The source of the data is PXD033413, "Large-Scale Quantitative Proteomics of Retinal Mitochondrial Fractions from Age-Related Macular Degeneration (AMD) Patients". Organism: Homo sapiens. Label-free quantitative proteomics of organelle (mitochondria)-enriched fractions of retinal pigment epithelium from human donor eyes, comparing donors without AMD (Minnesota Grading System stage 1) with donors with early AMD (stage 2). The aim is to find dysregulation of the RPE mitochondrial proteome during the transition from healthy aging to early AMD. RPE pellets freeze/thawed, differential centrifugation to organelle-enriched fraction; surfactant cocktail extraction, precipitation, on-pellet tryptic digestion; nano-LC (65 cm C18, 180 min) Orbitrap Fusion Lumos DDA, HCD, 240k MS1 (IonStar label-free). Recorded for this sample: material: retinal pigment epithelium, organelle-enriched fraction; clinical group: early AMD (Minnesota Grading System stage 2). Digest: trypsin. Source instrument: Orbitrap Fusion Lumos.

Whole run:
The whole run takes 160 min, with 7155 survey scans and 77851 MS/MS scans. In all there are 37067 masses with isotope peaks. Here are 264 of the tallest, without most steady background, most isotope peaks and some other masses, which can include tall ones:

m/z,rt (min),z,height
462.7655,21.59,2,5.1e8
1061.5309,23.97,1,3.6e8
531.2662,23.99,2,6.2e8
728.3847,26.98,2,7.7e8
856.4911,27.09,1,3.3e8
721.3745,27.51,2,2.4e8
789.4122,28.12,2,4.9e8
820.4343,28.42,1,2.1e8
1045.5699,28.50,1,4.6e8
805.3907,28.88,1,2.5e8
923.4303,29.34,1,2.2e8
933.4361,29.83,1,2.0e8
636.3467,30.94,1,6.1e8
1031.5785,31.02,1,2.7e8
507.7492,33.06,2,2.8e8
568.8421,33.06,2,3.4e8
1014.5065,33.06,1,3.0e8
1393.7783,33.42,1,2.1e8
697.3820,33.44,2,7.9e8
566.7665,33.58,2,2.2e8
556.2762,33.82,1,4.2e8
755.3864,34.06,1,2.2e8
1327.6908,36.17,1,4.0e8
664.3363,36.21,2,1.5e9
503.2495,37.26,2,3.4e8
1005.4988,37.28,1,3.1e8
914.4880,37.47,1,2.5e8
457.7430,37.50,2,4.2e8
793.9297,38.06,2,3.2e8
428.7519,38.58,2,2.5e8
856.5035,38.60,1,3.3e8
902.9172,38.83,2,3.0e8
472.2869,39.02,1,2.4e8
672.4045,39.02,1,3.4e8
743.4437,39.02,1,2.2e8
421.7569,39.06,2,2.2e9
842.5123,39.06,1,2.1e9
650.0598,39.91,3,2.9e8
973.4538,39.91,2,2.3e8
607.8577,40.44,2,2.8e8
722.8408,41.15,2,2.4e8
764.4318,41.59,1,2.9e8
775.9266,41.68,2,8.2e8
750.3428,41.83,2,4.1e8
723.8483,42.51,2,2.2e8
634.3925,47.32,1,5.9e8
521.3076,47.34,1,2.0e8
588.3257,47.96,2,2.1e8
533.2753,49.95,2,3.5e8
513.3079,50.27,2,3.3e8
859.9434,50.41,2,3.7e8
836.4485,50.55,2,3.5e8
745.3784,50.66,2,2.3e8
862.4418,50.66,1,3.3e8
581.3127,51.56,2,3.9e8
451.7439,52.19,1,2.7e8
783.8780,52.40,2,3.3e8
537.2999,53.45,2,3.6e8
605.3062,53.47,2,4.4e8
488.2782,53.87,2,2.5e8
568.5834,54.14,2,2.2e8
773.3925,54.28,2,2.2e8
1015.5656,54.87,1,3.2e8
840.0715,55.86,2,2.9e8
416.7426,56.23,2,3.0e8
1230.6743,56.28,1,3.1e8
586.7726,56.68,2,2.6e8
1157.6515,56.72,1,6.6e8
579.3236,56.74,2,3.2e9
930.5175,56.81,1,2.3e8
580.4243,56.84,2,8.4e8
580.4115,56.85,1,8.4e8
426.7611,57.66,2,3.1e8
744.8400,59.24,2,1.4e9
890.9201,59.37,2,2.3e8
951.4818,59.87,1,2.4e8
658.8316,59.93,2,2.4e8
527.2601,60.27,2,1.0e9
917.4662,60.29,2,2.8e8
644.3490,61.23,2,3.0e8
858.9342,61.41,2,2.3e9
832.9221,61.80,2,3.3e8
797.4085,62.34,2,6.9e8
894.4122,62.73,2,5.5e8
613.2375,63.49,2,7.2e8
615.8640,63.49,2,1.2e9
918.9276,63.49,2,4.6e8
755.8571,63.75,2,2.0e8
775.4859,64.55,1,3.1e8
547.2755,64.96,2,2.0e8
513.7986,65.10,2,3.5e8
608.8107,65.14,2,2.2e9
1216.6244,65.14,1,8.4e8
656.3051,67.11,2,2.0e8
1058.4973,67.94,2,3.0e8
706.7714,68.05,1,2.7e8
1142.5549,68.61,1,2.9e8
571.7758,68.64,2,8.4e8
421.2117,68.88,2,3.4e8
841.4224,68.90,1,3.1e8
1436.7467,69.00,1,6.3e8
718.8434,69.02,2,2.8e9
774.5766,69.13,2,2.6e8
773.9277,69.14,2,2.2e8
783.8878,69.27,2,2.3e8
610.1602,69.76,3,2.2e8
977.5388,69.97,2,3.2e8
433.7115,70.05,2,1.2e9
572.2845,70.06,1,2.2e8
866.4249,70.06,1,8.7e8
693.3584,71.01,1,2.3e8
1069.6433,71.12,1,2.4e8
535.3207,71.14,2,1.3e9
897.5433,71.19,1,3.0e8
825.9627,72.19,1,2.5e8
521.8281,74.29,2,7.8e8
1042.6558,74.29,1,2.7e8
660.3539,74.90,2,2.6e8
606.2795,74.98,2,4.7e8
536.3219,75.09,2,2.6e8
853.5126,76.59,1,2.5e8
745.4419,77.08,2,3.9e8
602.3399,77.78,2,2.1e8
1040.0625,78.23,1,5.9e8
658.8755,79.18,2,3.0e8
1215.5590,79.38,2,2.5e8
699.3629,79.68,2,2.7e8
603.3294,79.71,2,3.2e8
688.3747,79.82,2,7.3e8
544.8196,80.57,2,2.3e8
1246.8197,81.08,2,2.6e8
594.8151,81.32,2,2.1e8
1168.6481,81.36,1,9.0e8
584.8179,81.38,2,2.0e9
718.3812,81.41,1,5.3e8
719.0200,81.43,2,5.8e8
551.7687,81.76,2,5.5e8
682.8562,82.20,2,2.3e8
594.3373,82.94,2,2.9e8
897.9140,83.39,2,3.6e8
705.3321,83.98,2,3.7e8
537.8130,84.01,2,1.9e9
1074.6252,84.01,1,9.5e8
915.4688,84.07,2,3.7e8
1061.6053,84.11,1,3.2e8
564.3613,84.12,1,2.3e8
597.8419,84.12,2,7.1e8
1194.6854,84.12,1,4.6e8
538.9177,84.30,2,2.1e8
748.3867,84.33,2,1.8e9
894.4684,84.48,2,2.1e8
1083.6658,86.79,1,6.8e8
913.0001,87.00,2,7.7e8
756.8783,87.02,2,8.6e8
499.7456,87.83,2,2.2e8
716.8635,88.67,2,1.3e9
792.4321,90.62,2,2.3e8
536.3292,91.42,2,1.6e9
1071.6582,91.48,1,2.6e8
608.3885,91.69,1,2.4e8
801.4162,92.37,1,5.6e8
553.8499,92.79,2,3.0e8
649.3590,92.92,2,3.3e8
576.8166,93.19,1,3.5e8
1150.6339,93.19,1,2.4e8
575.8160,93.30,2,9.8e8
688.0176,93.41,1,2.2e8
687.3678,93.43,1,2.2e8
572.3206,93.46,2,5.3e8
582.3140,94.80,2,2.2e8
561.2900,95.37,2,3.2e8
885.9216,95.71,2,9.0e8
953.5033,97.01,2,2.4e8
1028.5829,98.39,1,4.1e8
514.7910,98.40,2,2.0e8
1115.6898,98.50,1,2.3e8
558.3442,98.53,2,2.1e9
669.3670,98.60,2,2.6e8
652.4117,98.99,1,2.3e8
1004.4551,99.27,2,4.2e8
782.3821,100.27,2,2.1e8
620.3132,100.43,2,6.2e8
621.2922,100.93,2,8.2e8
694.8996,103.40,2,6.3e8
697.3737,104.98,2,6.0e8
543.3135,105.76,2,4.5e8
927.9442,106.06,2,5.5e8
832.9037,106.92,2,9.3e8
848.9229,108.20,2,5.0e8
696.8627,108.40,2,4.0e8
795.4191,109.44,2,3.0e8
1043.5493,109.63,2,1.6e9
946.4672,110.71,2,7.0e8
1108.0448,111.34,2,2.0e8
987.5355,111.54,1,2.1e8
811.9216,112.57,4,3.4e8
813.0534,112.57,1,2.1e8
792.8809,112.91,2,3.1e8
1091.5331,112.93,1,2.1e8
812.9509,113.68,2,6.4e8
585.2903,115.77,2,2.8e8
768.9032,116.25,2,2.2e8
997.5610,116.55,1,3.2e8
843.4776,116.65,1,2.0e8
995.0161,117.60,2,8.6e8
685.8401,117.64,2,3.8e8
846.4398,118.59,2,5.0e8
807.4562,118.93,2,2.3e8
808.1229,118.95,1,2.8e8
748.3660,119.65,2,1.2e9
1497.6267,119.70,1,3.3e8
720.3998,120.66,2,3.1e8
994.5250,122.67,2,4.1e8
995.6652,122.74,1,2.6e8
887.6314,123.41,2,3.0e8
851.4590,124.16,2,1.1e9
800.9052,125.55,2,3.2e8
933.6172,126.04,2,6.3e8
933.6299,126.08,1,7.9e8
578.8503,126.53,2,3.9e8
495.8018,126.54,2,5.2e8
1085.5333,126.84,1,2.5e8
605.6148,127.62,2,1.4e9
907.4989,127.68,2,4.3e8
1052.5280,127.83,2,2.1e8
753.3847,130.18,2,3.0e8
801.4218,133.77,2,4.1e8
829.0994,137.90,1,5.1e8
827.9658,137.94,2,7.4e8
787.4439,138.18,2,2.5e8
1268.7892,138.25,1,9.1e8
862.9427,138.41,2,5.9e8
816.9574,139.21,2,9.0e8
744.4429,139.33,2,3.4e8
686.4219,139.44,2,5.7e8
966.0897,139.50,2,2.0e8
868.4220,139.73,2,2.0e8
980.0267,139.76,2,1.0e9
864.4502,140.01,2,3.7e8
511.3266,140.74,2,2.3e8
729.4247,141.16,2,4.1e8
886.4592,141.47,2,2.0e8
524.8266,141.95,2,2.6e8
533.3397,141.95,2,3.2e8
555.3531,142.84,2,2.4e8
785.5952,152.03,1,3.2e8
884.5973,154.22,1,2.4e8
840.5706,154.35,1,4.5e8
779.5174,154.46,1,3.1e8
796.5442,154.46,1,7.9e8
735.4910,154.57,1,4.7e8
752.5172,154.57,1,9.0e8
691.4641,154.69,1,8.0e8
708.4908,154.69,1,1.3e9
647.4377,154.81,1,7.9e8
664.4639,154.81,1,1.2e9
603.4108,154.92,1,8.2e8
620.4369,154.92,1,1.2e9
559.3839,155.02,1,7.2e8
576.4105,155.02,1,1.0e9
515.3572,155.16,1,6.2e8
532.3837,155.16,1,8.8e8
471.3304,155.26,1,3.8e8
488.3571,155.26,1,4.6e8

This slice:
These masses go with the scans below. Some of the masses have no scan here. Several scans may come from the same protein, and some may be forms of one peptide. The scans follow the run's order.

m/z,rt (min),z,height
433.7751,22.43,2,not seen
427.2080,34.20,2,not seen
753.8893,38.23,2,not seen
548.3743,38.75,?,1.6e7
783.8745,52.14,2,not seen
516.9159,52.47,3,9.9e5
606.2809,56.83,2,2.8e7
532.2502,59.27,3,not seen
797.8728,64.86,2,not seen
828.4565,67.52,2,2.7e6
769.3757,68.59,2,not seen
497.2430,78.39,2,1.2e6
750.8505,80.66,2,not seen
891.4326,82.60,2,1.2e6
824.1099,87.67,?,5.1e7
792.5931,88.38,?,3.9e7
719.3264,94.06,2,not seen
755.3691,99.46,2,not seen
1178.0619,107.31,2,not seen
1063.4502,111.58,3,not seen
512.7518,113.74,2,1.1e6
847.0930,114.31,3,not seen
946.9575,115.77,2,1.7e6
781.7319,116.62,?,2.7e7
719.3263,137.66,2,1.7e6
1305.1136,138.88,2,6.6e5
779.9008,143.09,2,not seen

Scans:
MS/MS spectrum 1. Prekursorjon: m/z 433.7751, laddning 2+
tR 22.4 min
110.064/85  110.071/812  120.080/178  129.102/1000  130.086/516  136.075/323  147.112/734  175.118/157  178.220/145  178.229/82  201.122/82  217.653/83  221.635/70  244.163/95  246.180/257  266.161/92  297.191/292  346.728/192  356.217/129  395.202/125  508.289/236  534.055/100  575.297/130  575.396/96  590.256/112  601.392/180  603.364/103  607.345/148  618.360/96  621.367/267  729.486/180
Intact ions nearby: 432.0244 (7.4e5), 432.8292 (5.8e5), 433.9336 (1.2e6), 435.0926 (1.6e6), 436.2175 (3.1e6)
Sequence: HKEIIVK
ID confidence: 99%
Explained peaks: 110.071: immonium H; 129.102: y1-H2O+; 130.086: y1-NH3+; 147.112: y1+; 246.180: y2+; 266.161: b2+; 356.217: int(EII); 395.202: b3+; 508.289: b4+; 601.392: y5+; 603.364: b5-H2O+; 621.367: b5+; 729.486: y6+

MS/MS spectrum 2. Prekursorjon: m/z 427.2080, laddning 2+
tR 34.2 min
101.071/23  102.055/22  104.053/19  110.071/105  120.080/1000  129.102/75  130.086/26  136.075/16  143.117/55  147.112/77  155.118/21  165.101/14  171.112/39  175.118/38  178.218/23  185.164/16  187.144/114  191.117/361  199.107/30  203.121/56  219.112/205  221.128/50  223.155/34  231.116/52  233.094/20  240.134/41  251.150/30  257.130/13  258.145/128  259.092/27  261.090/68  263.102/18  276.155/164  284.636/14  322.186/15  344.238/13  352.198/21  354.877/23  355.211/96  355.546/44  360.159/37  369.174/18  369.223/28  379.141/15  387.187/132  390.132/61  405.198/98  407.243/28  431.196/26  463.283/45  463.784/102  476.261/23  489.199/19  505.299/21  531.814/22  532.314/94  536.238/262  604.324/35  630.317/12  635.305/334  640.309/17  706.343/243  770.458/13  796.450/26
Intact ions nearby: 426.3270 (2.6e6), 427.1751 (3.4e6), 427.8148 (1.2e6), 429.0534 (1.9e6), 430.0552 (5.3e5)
Sequence: FAVMEEK
ID confidence: 99%
Explained peaks: 102.055: immonium E; 104.053: immonium M; 120.080: immonium F; 129.102: y1-H2O+; 130.086: y1-NH3+; 143.117: int(AV-CO); 147.112: y1+; 171.112: int(AV); 191.117: a2+; 203.121: int(VM-CO); 219.112: b2+; 231.116: int(VM); 233.094: int(ME-CO); 258.145: y2-H2O+; 259.092: int(EE); 261.090: int(ME); 276.155: y2+; 360.159: int(VME); 387.187: y3-H2O+; 390.132: int(MEE); 405.198: y3+; 431.196: int(AVME); 489.199: int(VMEE); 536.238: y4+; 635.305: y5+; 706.343: y6+

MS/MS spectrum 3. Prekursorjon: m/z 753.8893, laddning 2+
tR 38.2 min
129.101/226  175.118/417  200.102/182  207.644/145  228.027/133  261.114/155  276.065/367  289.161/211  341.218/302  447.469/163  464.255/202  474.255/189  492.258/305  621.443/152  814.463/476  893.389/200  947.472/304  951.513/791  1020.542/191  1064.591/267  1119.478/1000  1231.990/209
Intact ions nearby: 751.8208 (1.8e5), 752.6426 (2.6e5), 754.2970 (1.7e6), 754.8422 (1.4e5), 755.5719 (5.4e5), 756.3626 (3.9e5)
Sequence: AQDQLHNALNLNR
ID confidence: 99%
Explained peaks: 175.118: y1+; 200.102: b2+; 289.161: y2+; 341.218: int(LNL); 951.513: y8+; 1064.591: y9+

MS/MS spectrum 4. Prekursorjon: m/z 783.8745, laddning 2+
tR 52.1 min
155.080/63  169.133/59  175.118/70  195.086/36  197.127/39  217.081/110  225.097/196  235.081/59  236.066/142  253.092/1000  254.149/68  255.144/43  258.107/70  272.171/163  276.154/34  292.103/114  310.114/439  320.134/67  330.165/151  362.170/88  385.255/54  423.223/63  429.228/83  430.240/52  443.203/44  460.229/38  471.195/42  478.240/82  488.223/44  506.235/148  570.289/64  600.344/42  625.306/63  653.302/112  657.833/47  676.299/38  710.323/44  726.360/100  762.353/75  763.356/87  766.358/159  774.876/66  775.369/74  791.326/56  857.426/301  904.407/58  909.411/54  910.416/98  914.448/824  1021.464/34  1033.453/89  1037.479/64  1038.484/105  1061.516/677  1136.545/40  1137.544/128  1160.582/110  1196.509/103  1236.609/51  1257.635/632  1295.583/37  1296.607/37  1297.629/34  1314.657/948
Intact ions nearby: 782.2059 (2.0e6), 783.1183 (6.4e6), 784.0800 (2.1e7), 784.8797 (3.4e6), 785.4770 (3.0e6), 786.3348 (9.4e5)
Sequence: DHGPVFGPC[Carbamidomethyl]SQLPR
ID confidence: 99%
Explained peaks: 155.080: int(GP); 169.133: int(PV-CO); 175.118: y1+; 195.086: int(HG); 197.127: int(PV); 225.097: a2+; 235.081: b2-H2O+; 253.092: b2+; 254.149: int(GPV); 255.144: y2-NH3+; 272.171: y2+; 292.103: b3-H2O+; 310.114: b3+; 385.255: y3+; 478.240: a5+; 488.223: b5-H2O+; 506.235: b5+; 600.344: y5+; 625.306: a6+; 653.302: b6+; 657.833: y12++; 710.323: b7+; 726.360: y13++; 774.876: precursor-H2O++; 775.369: precursor-NH3++; 857.426: y7+; 914.448: y8+; 1061.516: y9+; 1160.582: y10+; 1257.635: y11+; 1295.583: b12+; 1297.629: y12-NH3+; 1314.657: y12+

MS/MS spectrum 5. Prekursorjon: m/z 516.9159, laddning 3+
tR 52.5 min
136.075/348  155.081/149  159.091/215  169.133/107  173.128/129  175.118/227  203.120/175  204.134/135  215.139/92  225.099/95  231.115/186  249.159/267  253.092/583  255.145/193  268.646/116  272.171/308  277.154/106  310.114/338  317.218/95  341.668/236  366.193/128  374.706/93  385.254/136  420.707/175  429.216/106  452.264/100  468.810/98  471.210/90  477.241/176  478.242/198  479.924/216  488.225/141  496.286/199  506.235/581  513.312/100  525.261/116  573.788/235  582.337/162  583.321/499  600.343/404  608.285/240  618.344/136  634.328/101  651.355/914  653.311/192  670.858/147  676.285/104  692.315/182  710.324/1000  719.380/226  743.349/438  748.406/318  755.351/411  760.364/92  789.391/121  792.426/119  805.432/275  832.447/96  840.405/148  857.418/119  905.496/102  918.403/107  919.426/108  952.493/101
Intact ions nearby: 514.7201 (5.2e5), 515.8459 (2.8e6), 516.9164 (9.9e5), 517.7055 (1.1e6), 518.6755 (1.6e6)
Sequence: none found

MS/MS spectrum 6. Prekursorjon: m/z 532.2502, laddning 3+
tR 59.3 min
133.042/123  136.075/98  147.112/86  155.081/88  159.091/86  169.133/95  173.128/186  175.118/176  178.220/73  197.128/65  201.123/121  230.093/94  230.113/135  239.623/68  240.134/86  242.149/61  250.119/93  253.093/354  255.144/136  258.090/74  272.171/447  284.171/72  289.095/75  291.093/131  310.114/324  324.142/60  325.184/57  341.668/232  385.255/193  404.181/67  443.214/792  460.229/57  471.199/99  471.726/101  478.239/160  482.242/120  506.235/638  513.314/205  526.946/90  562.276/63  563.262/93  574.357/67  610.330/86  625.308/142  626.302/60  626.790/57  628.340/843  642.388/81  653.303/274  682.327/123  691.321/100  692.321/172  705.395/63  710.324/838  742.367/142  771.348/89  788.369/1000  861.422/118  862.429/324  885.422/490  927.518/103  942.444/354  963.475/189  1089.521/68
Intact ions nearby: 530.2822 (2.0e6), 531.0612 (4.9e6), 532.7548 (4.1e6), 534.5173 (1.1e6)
Against scan 4, this peptide measures about 27.99 Da heavier. Recurring here: that scan's b2+, b3+, b5+, b6+, b7+, y1+, y2+ and y3+. Moved by the same mass: that scan's y5+ to 628.340, y7+ to 885.422, y8+ to 942.444, y9+ to 1089.521.
Sequence: DHGPVFGPC[Carbamidomethyl]S[Formyl]QLPR
ID confidence: 90%
Explained peaks: 133.042: immonium C(cam); 155.081: int(GP); 169.133: int(PV-CO); 175.118: y1+; 197.128: int(PV); 242.149: int(QL); 253.093: b2+; 255.144: y2-NH3+; 258.090: int(PC[Carbamidomethyl]); 272.171: y2+; 310.114: b3+; 385.255: y3+; 443.214: y7++; 471.726: y8++; 478.239: a5+; 506.235: b5+; 513.314: y4+; 610.330: y5-H2O+; 625.308: a6+; 628.340: y5+; 653.303: b6+; 682.327: a7+; 710.324: b7+; 771.348: y6-NH3+; 788.369: y6+; 885.422: y7+; 942.444: y8+; 1089.521: y9+

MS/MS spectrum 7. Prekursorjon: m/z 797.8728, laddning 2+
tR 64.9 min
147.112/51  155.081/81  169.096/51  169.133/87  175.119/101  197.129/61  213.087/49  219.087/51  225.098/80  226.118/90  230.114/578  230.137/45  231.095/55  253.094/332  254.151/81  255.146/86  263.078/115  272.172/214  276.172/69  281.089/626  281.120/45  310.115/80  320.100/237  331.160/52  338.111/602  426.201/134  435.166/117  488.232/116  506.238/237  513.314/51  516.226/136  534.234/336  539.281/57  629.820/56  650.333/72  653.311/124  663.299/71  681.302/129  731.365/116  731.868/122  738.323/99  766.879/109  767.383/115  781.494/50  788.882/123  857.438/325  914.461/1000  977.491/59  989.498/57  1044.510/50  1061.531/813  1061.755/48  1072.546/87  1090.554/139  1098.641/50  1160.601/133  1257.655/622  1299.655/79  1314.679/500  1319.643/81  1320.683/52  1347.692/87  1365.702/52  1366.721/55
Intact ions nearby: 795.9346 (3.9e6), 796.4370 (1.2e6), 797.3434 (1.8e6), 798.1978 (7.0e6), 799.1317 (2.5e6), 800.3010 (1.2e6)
The same neutral mass as scan 6, at another charge, but 6 min later. A modification may sit on another residue here, which would move the fragments between the two sites. Recurring here: that scan's y1+, y2+ and y4+.
Sequence: [Formyl]-DHGPVFGPC[Carbamidomethyl]SQLPR
ID confidence: 85%
Other possibilities: another sequence or form, probability 15%
Explained peaks: 155.081: int(GP); 169.133: int(PV-CO); 175.119: y1+; 197.129: int(PV); 253.094: a2+; 254.151: int(GPV); 255.146: y2-NH3+; 263.078: b2-H2O+; 272.172: y2+; 281.089: b2+; 310.115: a3+; 320.100: b3-H2O+; 338.111: b3+; 435.166: b4+; 506.238: a5+; 513.314: y4+; 516.226: b5-H2O+; 534.234: b5+; 653.311: a6+; 663.299: b6-H2O+; 681.302: b6+; 738.323: b7+; 788.882: precursor-H2O++; 857.438: y7+; 914.461: y8+; 1044.510: y9-NH3+; 1061.531: y9+; 1160.601: y10+; 1257.655: y11+; 1314.679: y12+

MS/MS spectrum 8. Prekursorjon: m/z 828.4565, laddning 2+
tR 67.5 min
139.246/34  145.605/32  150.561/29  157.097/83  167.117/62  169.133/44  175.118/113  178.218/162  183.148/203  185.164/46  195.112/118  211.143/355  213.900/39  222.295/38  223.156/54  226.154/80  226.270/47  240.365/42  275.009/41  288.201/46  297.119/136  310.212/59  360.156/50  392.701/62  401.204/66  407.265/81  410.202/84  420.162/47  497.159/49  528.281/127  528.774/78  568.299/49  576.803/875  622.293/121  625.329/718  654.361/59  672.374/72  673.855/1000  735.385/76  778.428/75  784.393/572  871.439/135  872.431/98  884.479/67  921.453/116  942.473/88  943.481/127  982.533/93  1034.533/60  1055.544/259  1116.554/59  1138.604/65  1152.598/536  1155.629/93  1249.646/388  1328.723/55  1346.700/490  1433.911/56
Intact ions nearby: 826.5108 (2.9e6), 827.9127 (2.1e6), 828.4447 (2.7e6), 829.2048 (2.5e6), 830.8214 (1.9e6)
Sequence: PLVPPPPSQAPLSAER
ID confidence: 90%
Explained peaks: 167.117: int(PP-CO); 175.118: y1+; 183.148: a2+; 195.112: int(PP); 211.143: b2+; 310.212: b3+; 401.204: int(LSAE); 407.265: b4+; 410.202: int(PPSQ); 528.281: y10++; 576.803: y11++; 625.329: y12++; 654.361: y6-H2O+; 673.855: y13++; 1055.544: y10+; 1152.598: y11+; 1249.646: y12+; 1346.700: y13+

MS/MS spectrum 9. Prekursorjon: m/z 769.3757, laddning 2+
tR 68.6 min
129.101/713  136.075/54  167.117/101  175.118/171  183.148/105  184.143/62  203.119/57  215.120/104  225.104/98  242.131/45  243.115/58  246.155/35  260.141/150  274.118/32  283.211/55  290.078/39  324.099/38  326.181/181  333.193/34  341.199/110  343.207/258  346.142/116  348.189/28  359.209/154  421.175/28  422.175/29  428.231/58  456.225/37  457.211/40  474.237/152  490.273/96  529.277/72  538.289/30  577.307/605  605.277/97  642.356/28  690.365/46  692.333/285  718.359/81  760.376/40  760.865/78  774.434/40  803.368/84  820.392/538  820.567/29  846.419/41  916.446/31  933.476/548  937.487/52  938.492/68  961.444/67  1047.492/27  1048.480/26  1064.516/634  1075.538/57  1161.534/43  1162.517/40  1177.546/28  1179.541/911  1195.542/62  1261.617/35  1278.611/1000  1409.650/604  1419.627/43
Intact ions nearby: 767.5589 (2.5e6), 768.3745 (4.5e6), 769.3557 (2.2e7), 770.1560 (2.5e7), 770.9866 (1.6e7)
Sequence: KMVDMLQDSFPAR
ID confidence: 99%
Explained peaks: 175.118: y1+; 242.131: b2-H2O+; 243.115: b2-NH3+; 246.155: y2+; 260.141: b2+; 326.181: y3-NH3+; 341.199: b3-H2O+; 343.207: y3+; 346.142: int(MVD); 359.209: b3+; 456.225: b4-H2O+; 457.211: b4-NH3+; 474.237: b4+; 490.273: y4+; 577.307: y5+; 605.277: b5+; 690.365: a6+; 692.333: y6+; 718.359: b6+; 760.376: precursor-H2O++; 760.865: precursor-NH3++; 803.368: y7-NH3+; 820.392: y7+; 846.419: b7+; 916.446: y8-NH3+; 933.476: y8+; 961.444: b8+; 1047.492: y9-NH3+; 1048.480: b9+; 1064.516: y9+; 1161.534: y10-H2O+; 1162.517: y10-NH3+; 1179.541: y10+; 1195.542: b10+; 1278.611: y11+; 1409.650: y12+

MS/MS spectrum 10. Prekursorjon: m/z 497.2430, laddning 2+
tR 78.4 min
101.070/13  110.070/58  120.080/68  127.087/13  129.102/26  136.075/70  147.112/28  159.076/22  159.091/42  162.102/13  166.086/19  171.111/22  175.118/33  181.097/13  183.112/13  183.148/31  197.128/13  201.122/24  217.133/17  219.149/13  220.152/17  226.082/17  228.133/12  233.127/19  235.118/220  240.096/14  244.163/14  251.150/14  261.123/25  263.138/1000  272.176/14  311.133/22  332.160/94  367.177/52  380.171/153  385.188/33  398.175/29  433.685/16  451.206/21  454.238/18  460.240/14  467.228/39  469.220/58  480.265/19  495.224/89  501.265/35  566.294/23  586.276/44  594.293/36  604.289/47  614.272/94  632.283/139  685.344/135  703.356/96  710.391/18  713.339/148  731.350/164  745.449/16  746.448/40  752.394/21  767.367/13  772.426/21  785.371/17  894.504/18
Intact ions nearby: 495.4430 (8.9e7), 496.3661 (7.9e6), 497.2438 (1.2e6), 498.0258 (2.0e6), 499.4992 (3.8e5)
Sequence: HPYAYVPF
ID confidence: 99%
Explained peaks: 110.070: immonium H; 120.080: immonium F; 136.075: immonium Y; 166.086: y1+; 197.128: int(VP); 233.127: int(PY-CO); 235.118: b2+; 261.123: int(PY); 263.138: y2+; 332.160: int(PYA); 380.171: b3-H2O+; 451.206: b4-H2O+; 469.220: b4+; 495.224: int(PYAY); 594.293: int(PYAYV); 604.289: a5+; 614.272: b5-H2O+; 632.283: b5+; 703.356: a6+; 713.339: b6-H2O+; 731.350: b6+

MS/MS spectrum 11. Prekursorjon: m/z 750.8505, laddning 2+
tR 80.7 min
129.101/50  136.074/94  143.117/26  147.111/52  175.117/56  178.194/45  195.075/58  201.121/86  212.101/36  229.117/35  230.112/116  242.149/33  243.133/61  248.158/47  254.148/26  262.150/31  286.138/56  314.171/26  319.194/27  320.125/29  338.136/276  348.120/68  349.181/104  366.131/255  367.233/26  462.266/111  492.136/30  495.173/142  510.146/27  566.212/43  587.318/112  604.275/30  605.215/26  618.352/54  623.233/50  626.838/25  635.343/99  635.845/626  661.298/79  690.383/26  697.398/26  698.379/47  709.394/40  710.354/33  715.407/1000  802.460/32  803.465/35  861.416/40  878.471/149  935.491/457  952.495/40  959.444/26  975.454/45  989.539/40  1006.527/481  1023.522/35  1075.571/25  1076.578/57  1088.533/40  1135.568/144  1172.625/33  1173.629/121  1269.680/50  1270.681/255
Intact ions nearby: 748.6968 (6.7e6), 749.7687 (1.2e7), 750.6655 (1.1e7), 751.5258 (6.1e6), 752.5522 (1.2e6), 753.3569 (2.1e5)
Sequence: C[Trioxidation]TIEAGYPGVLSSR
ID confidence: 85%
Other possibilities: another sequence or form, probability 15%
Explained peaks: 136.074: immonium Y; 175.117: y1+; 201.121: int(LS); 243.133: int(IE); 254.148: int(PGV); 262.150: y2+; 314.171: int(IEA); 338.136: a3+; 348.120: b3-H2O+; 349.181: y3+; 366.131: b3+; 367.233: int(PGVL); 462.266: y4+; 495.173: b4+; 566.212: b5+; 605.215: b6-H2O+; 618.352: y6+; 623.233: b6+; 697.398: y7-H2O+; 698.379: y7-NH3+; 715.407: y7+; 878.471: y8+; 935.491: y9+; 1006.527: y10+; 1135.568: y11+

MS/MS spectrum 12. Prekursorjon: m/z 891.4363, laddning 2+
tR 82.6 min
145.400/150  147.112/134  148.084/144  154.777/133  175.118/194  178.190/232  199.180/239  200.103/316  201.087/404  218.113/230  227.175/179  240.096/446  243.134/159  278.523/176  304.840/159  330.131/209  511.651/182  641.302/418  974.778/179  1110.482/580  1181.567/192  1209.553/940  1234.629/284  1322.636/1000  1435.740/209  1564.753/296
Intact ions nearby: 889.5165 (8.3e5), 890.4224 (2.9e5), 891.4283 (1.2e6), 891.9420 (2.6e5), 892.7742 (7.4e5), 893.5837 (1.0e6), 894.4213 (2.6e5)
Sequence: FLNEHPGGEEVLLEQA
ID confidence: 90%
Explained peaks: 199.180: int(LL-CO); 200.103: y2-H2O+; 201.087: y2-NH3+; 218.113: y2+; 227.175: int(LL); 243.134: int(LE); 330.131: y3-NH3+; 641.302: b5+; 1110.482: b10+; 1209.553: b11+; 1322.636: b12+; 1564.753: b14+

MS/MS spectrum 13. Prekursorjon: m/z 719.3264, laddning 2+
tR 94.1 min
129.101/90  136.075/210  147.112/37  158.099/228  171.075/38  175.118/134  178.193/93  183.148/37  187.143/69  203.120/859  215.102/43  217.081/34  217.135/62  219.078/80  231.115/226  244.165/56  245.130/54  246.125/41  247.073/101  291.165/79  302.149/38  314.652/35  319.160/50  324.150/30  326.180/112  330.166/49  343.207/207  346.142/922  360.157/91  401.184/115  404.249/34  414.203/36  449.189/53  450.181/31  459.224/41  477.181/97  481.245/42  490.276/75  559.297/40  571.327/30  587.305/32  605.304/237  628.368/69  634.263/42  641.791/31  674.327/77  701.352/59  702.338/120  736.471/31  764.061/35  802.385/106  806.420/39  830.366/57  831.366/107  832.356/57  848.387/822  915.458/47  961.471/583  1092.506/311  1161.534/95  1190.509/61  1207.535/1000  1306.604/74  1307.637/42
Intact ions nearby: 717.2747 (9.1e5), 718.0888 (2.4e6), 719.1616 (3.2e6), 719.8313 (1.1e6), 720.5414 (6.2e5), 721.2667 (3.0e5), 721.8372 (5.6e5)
Compared with scan 9, this peptide measures about 100.10 Da lighter. The peaks in common include scan 9's y1+, y3+ and y4+.
Sequence: MVDMLQDS[Formyl]FPAR
ID confidence: 90%
Explained peaks: 175.118: y1+; 203.120: a2+; 215.102: int(VD); 217.135: int(ML-CO); 219.078: int(DM-CO); 231.115: b2+; 245.130: int(ML); 247.073: int(DM); 326.180: y3-NH3+; 343.207: y3+; 346.142: b3+; 360.157: int(DML); 449.189: a4+; 459.224: int(VDML); 477.181: b4+; 490.276: y4+; 605.304: y5+; 831.366: y7-NH3+; 848.387: y7+; 961.471: y8+; 1092.506: y9+; 1190.509: y10-NH3+; 1207.535: y10+; 1306.604: y11+

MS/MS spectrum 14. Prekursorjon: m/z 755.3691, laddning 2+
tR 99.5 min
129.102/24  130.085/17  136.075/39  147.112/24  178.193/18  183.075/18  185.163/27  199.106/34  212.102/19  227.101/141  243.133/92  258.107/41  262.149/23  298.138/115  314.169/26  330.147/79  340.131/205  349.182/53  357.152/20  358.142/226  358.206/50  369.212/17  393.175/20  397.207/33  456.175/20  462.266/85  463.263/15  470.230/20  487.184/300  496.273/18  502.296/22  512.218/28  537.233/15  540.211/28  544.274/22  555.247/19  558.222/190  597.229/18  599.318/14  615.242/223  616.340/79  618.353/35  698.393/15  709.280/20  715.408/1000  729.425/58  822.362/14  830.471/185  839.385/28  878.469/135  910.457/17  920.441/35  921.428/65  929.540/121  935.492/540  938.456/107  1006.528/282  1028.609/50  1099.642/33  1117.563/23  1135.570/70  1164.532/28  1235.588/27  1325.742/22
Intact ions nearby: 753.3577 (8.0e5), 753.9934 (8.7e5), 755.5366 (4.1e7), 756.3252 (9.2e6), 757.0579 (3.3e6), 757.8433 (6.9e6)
Against scan 11, the neutral mass is about 9.04 Da heavier. The peaks in common include that scan's y3+, y4+, y6+, y7+, y8+, y9+, y10+ and y11+.
Sequence: C[Carbamidomethyl]TIEAGYPGVLSSR
ID confidence: 99%
Explained peaks: 136.075: immonium Y; 243.133: int(IE); 258.107: int(EAG); 262.149: y2+; 314.169: int(IEA); 349.182: y3+; 358.206: y7++; 462.266: y4+; 618.353: y6+; 715.408: y7+; 878.469: y8+; 935.492: y9+; 1006.528: y10+; 1117.563: y11-H2O+; 1135.570: y11+

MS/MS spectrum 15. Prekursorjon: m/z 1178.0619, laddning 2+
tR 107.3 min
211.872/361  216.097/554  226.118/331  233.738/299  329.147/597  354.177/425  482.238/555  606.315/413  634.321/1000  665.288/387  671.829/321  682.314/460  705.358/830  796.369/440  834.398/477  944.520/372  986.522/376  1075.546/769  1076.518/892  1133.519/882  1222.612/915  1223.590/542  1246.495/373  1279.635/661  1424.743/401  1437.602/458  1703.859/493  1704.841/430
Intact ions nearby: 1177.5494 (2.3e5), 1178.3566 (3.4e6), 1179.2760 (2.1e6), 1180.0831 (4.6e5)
Sequence: YDGKAVAEQLFGPQAQAENTAF
ID confidence: 90%
Explained peaks: 216.097: int(NT); 226.118: int(PQ); 329.147: int(AEQ); 354.177: int(GPQA); 634.321: b6+; 705.358: b7+; 834.398: b8+; 1075.546: b10+; 1133.519: y11+; 1222.612: b11+; 1279.635: b12+; 1703.859: b16+

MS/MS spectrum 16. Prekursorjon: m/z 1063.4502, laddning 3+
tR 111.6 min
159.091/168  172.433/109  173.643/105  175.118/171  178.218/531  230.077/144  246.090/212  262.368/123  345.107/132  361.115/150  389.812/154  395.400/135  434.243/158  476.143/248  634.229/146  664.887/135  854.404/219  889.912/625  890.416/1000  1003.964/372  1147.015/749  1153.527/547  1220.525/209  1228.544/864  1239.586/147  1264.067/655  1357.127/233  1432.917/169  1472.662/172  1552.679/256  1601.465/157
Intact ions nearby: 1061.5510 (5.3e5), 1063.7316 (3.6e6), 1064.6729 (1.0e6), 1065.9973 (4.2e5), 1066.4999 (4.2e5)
Sequence: MNDDWAYGNDIDARPWDFQAEEC[Carbamidomethyl]TLR
ID confidence: 90%
Explained peaks: 159.091: immonium W; 175.118: y1+; 230.077: int(ND); 246.090: b2+; 361.115: b3+; 476.143: b4+; 854.404: y13++; 889.912: y14++; 890.416: y14++ M+1; 1003.964: y16++; 1147.015: y19++; 1153.527: y9+; 1228.544: y20++; 1264.067: y21++

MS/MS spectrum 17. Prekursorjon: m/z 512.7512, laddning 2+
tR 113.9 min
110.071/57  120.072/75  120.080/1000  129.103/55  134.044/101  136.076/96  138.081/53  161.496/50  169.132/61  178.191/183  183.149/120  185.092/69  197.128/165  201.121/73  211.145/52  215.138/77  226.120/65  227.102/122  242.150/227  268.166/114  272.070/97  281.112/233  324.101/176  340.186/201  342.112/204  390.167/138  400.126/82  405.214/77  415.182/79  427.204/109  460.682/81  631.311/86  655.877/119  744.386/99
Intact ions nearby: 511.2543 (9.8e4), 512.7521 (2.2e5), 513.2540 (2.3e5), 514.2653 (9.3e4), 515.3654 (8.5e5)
Sequence: LQYPELFD
ID confidence: 98%
Explained peaks: 120.080: immonium F; 134.044: y1+; 136.076: immonium Y; 227.102: int(PE); 242.150: b2+; 281.112: y2+; 340.186: int(PEL); 390.167: int(YPE); 405.214: b3+; 631.311: b5+; 744.386: b6+

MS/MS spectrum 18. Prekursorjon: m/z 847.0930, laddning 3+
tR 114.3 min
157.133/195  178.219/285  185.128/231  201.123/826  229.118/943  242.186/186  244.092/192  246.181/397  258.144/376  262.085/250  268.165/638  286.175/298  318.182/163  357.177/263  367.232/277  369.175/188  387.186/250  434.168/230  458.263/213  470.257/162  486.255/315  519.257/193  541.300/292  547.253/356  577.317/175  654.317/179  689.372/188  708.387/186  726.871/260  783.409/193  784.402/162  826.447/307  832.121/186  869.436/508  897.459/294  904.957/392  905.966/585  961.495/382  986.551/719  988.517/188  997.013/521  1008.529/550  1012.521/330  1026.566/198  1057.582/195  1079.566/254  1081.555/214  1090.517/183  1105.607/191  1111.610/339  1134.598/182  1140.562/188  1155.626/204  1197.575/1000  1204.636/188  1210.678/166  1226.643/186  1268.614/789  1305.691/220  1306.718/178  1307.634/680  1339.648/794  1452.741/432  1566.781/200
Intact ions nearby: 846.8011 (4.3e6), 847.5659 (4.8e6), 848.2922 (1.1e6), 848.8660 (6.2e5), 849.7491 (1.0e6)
Sequence: ATM[Oxidation]NLALAGDILAAGQDAHC[Carbamidomethyl]QLLR
ID confidence: 99%
Explained peaks: 244.092: int(AGD); 357.177: int(LAGD); 434.168: b4+; 519.257: a5+; 547.253: b5+; 689.372: y5+; 726.871: y13++; 783.409: y14++; 784.402: b8-H2O+; 869.436: y16++; 897.459: y7+; 904.957: y17++; 961.495: y18++; 997.013: y19++; 1140.562: y9+; 1197.575: y10+; 1268.614: y11+; 1339.648: y12+; 1452.741: y13+

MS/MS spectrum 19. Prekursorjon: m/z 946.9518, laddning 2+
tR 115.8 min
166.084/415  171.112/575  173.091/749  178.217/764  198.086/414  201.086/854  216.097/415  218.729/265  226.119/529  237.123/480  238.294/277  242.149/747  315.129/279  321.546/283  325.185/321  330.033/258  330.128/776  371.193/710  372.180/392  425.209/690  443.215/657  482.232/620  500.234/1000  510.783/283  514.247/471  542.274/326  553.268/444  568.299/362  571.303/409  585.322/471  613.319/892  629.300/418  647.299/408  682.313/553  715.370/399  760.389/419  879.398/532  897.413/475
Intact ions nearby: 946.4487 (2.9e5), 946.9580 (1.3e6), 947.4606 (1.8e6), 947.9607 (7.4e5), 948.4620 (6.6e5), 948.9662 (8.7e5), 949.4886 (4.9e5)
Sequence: AVAEQ[Deamidated]LFGPQAQAENTAF
ID confidence: 90%
Explained peaks: 166.084: y1+; 171.112: b2+; 237.123: y2+; 242.149: b3+; 315.129: int(AEN); 330.128: int(AEQ[Deamidated]); 371.193: b4+; 443.215: int(AEQ[Deamidated]L); 482.232: b5-H2O+; 500.234: b5+; 585.322: a6+; 613.319: b6+; 760.389: b7+

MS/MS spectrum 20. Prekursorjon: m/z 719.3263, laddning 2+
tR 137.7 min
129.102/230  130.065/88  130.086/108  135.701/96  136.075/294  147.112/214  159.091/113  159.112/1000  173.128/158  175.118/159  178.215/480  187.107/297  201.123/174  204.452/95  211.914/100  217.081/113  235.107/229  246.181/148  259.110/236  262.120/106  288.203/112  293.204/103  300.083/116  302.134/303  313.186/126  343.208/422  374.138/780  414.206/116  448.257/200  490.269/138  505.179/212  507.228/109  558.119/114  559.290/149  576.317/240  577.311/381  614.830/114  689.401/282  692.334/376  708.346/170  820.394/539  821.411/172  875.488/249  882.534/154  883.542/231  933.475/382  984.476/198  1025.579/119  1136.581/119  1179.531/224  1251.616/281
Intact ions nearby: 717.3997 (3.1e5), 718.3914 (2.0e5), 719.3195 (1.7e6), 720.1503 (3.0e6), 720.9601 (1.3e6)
Same precursor as scan 13, but 44 min later. A modification may sit on another residue here, which would move the fragments between the two sites. Shared peaks include that scan's y1+, y3+ and y4+.
Sequence: [Formyl]-MVDMLQDSFPAR
ID confidence: 85%
Other possibilities: another sequence or form, probability 15%
Explained peaks: 175.118: y1+; 259.110: b2+; 343.208: y3+; 374.138: b3+; 490.269: y4+; 505.179: b4+; 559.290: y5-H2O+; 577.311: y5+; 692.334: y6+; 820.394: y7+; 933.475: y8+; 1179.531: y10+

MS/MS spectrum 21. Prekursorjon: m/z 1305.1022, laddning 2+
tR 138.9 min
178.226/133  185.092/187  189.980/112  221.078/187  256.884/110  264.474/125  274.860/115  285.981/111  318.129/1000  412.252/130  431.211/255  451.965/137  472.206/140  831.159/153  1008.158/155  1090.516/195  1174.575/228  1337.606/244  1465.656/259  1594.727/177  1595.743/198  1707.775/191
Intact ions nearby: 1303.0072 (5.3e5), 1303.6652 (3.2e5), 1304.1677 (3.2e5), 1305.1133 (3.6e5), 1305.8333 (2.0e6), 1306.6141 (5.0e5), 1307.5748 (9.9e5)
Sequence: VFVHGDDLSGFYQEIDENILPSD
ID confidence: 90%
Explained peaks: 185.092: int(PS); 221.078: y2+; 318.129: y3+; 431.211: y4+; 1174.575: b11+; 1337.606: b12+; 1465.656: b13+; 1594.727: b14+; 1595.743: b14+ M+1; 1707.775: b15+

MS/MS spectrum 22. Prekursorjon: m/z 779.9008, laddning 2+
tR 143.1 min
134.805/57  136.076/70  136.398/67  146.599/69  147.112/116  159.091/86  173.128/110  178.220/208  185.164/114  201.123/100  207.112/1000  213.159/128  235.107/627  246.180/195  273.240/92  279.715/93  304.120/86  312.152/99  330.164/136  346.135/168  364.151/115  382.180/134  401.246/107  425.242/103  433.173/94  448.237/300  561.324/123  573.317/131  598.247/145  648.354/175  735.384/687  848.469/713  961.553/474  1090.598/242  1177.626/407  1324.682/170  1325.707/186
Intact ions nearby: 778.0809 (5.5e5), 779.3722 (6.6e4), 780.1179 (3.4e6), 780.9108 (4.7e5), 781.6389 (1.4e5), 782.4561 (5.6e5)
Sequence: SFFSEIISSISDVK
ID confidence: 99%
Explained peaks: 147.112: y1+; 173.128: int(IS-CO); 201.123: int(IS); 207.112: a2+; 235.107: b2+; 246.180: y2+; 312.152: int(SEI-H2O); 330.164: int(SEI); 346.135: int(FSE-H2O); 364.151: int(FSE); 382.180: b3+; 448.237: y4+; 561.324: y5+; 598.247: b5+; 648.354: y6+; 735.384: y7+; 848.469: y8+; 961.553: y9+; 1090.598: y10+; 1177.626: y11+; 1324.682: y12+

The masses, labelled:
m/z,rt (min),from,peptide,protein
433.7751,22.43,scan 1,HKEIIVK,STRIP2
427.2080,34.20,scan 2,FAVMEEK,CYP4V2
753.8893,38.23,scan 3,AQDQLHNALNLNR,BBS4
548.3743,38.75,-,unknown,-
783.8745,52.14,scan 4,DHGPVFGPC[Carbamidomethyl]SQLPR,RLBP1
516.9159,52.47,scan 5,unknown,-
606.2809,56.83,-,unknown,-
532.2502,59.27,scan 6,DHGPVFGPC[Carbamidomethyl]S[Formyl]QLPR,RLBP1
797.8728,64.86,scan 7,[Formyl]-DHGPVFGPC[Carbamidomethyl]SQLPR,RLBP1
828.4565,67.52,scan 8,PLVPPPPSQAPLSAER,STRIP2
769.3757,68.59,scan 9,KMVDMLQDSFPAR,RLBP1
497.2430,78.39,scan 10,HPYAYVPF,CYP4V2
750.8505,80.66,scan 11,C[Trioxidation]TIEAGYPGVLSSR,RLBP1
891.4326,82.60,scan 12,FLNEHPGGEEVLLEQA,CYB5B
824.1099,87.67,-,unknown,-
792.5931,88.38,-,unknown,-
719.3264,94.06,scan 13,MVDMLQDS[Formyl]FPAR,RLBP1
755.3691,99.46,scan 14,C[Carbamidomethyl]TIEAGYPGVLSSR,RLBP1
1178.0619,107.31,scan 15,YDGKAVAEQLFGPQAQAENTAF,RLBP1
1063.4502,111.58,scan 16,MNDDWAYGNDIDARPWDFQAEEC[Carbamidomethyl]TLR,STRIP2
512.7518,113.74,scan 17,LQYPELFD,RLBP1
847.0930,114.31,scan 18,ATM[Oxidation]NLALAGDILAAGQDAHC[Carbamidomethyl]QLLR,PREB
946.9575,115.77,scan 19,AVAEQ[Deamidated]LFGPQAQAENTAF,RLBP1
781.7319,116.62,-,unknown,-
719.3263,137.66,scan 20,[Formyl]-MVDMLQDSFPAR,RLBP1
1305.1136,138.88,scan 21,VFVHGDDLSGFYQEIDENILPSD,RLBP1
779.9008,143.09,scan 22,SFFSEIISSISDVK,PPP2R2A (or a close relative)

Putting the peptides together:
- Scans 1, 8 and 16: 3 peptides of Striatin-interacting protein 2 (STRIP2, Q9ULQ0). These scans cover residues 396-411, 566-572 and 743-768 of its 834 residues.
- Scans 2 and 10: 2 peptides of Cytochrome P450 4V2 (CYP4V2, Q6ZWL3). These scans cover residues 453-460 and 472-478 of its 525 residues.
- Scans 4, 6, 7, 9, 11, 13, 14, 15, 17, 19, 20 and 21: 8 peptides of Retinaldehyde-binding protein 1 (RLBP1, P12271). These scans cover residues 29-42, 122-129, 138-151, 222-234, 266-288 and 296-317 of its 317 residues.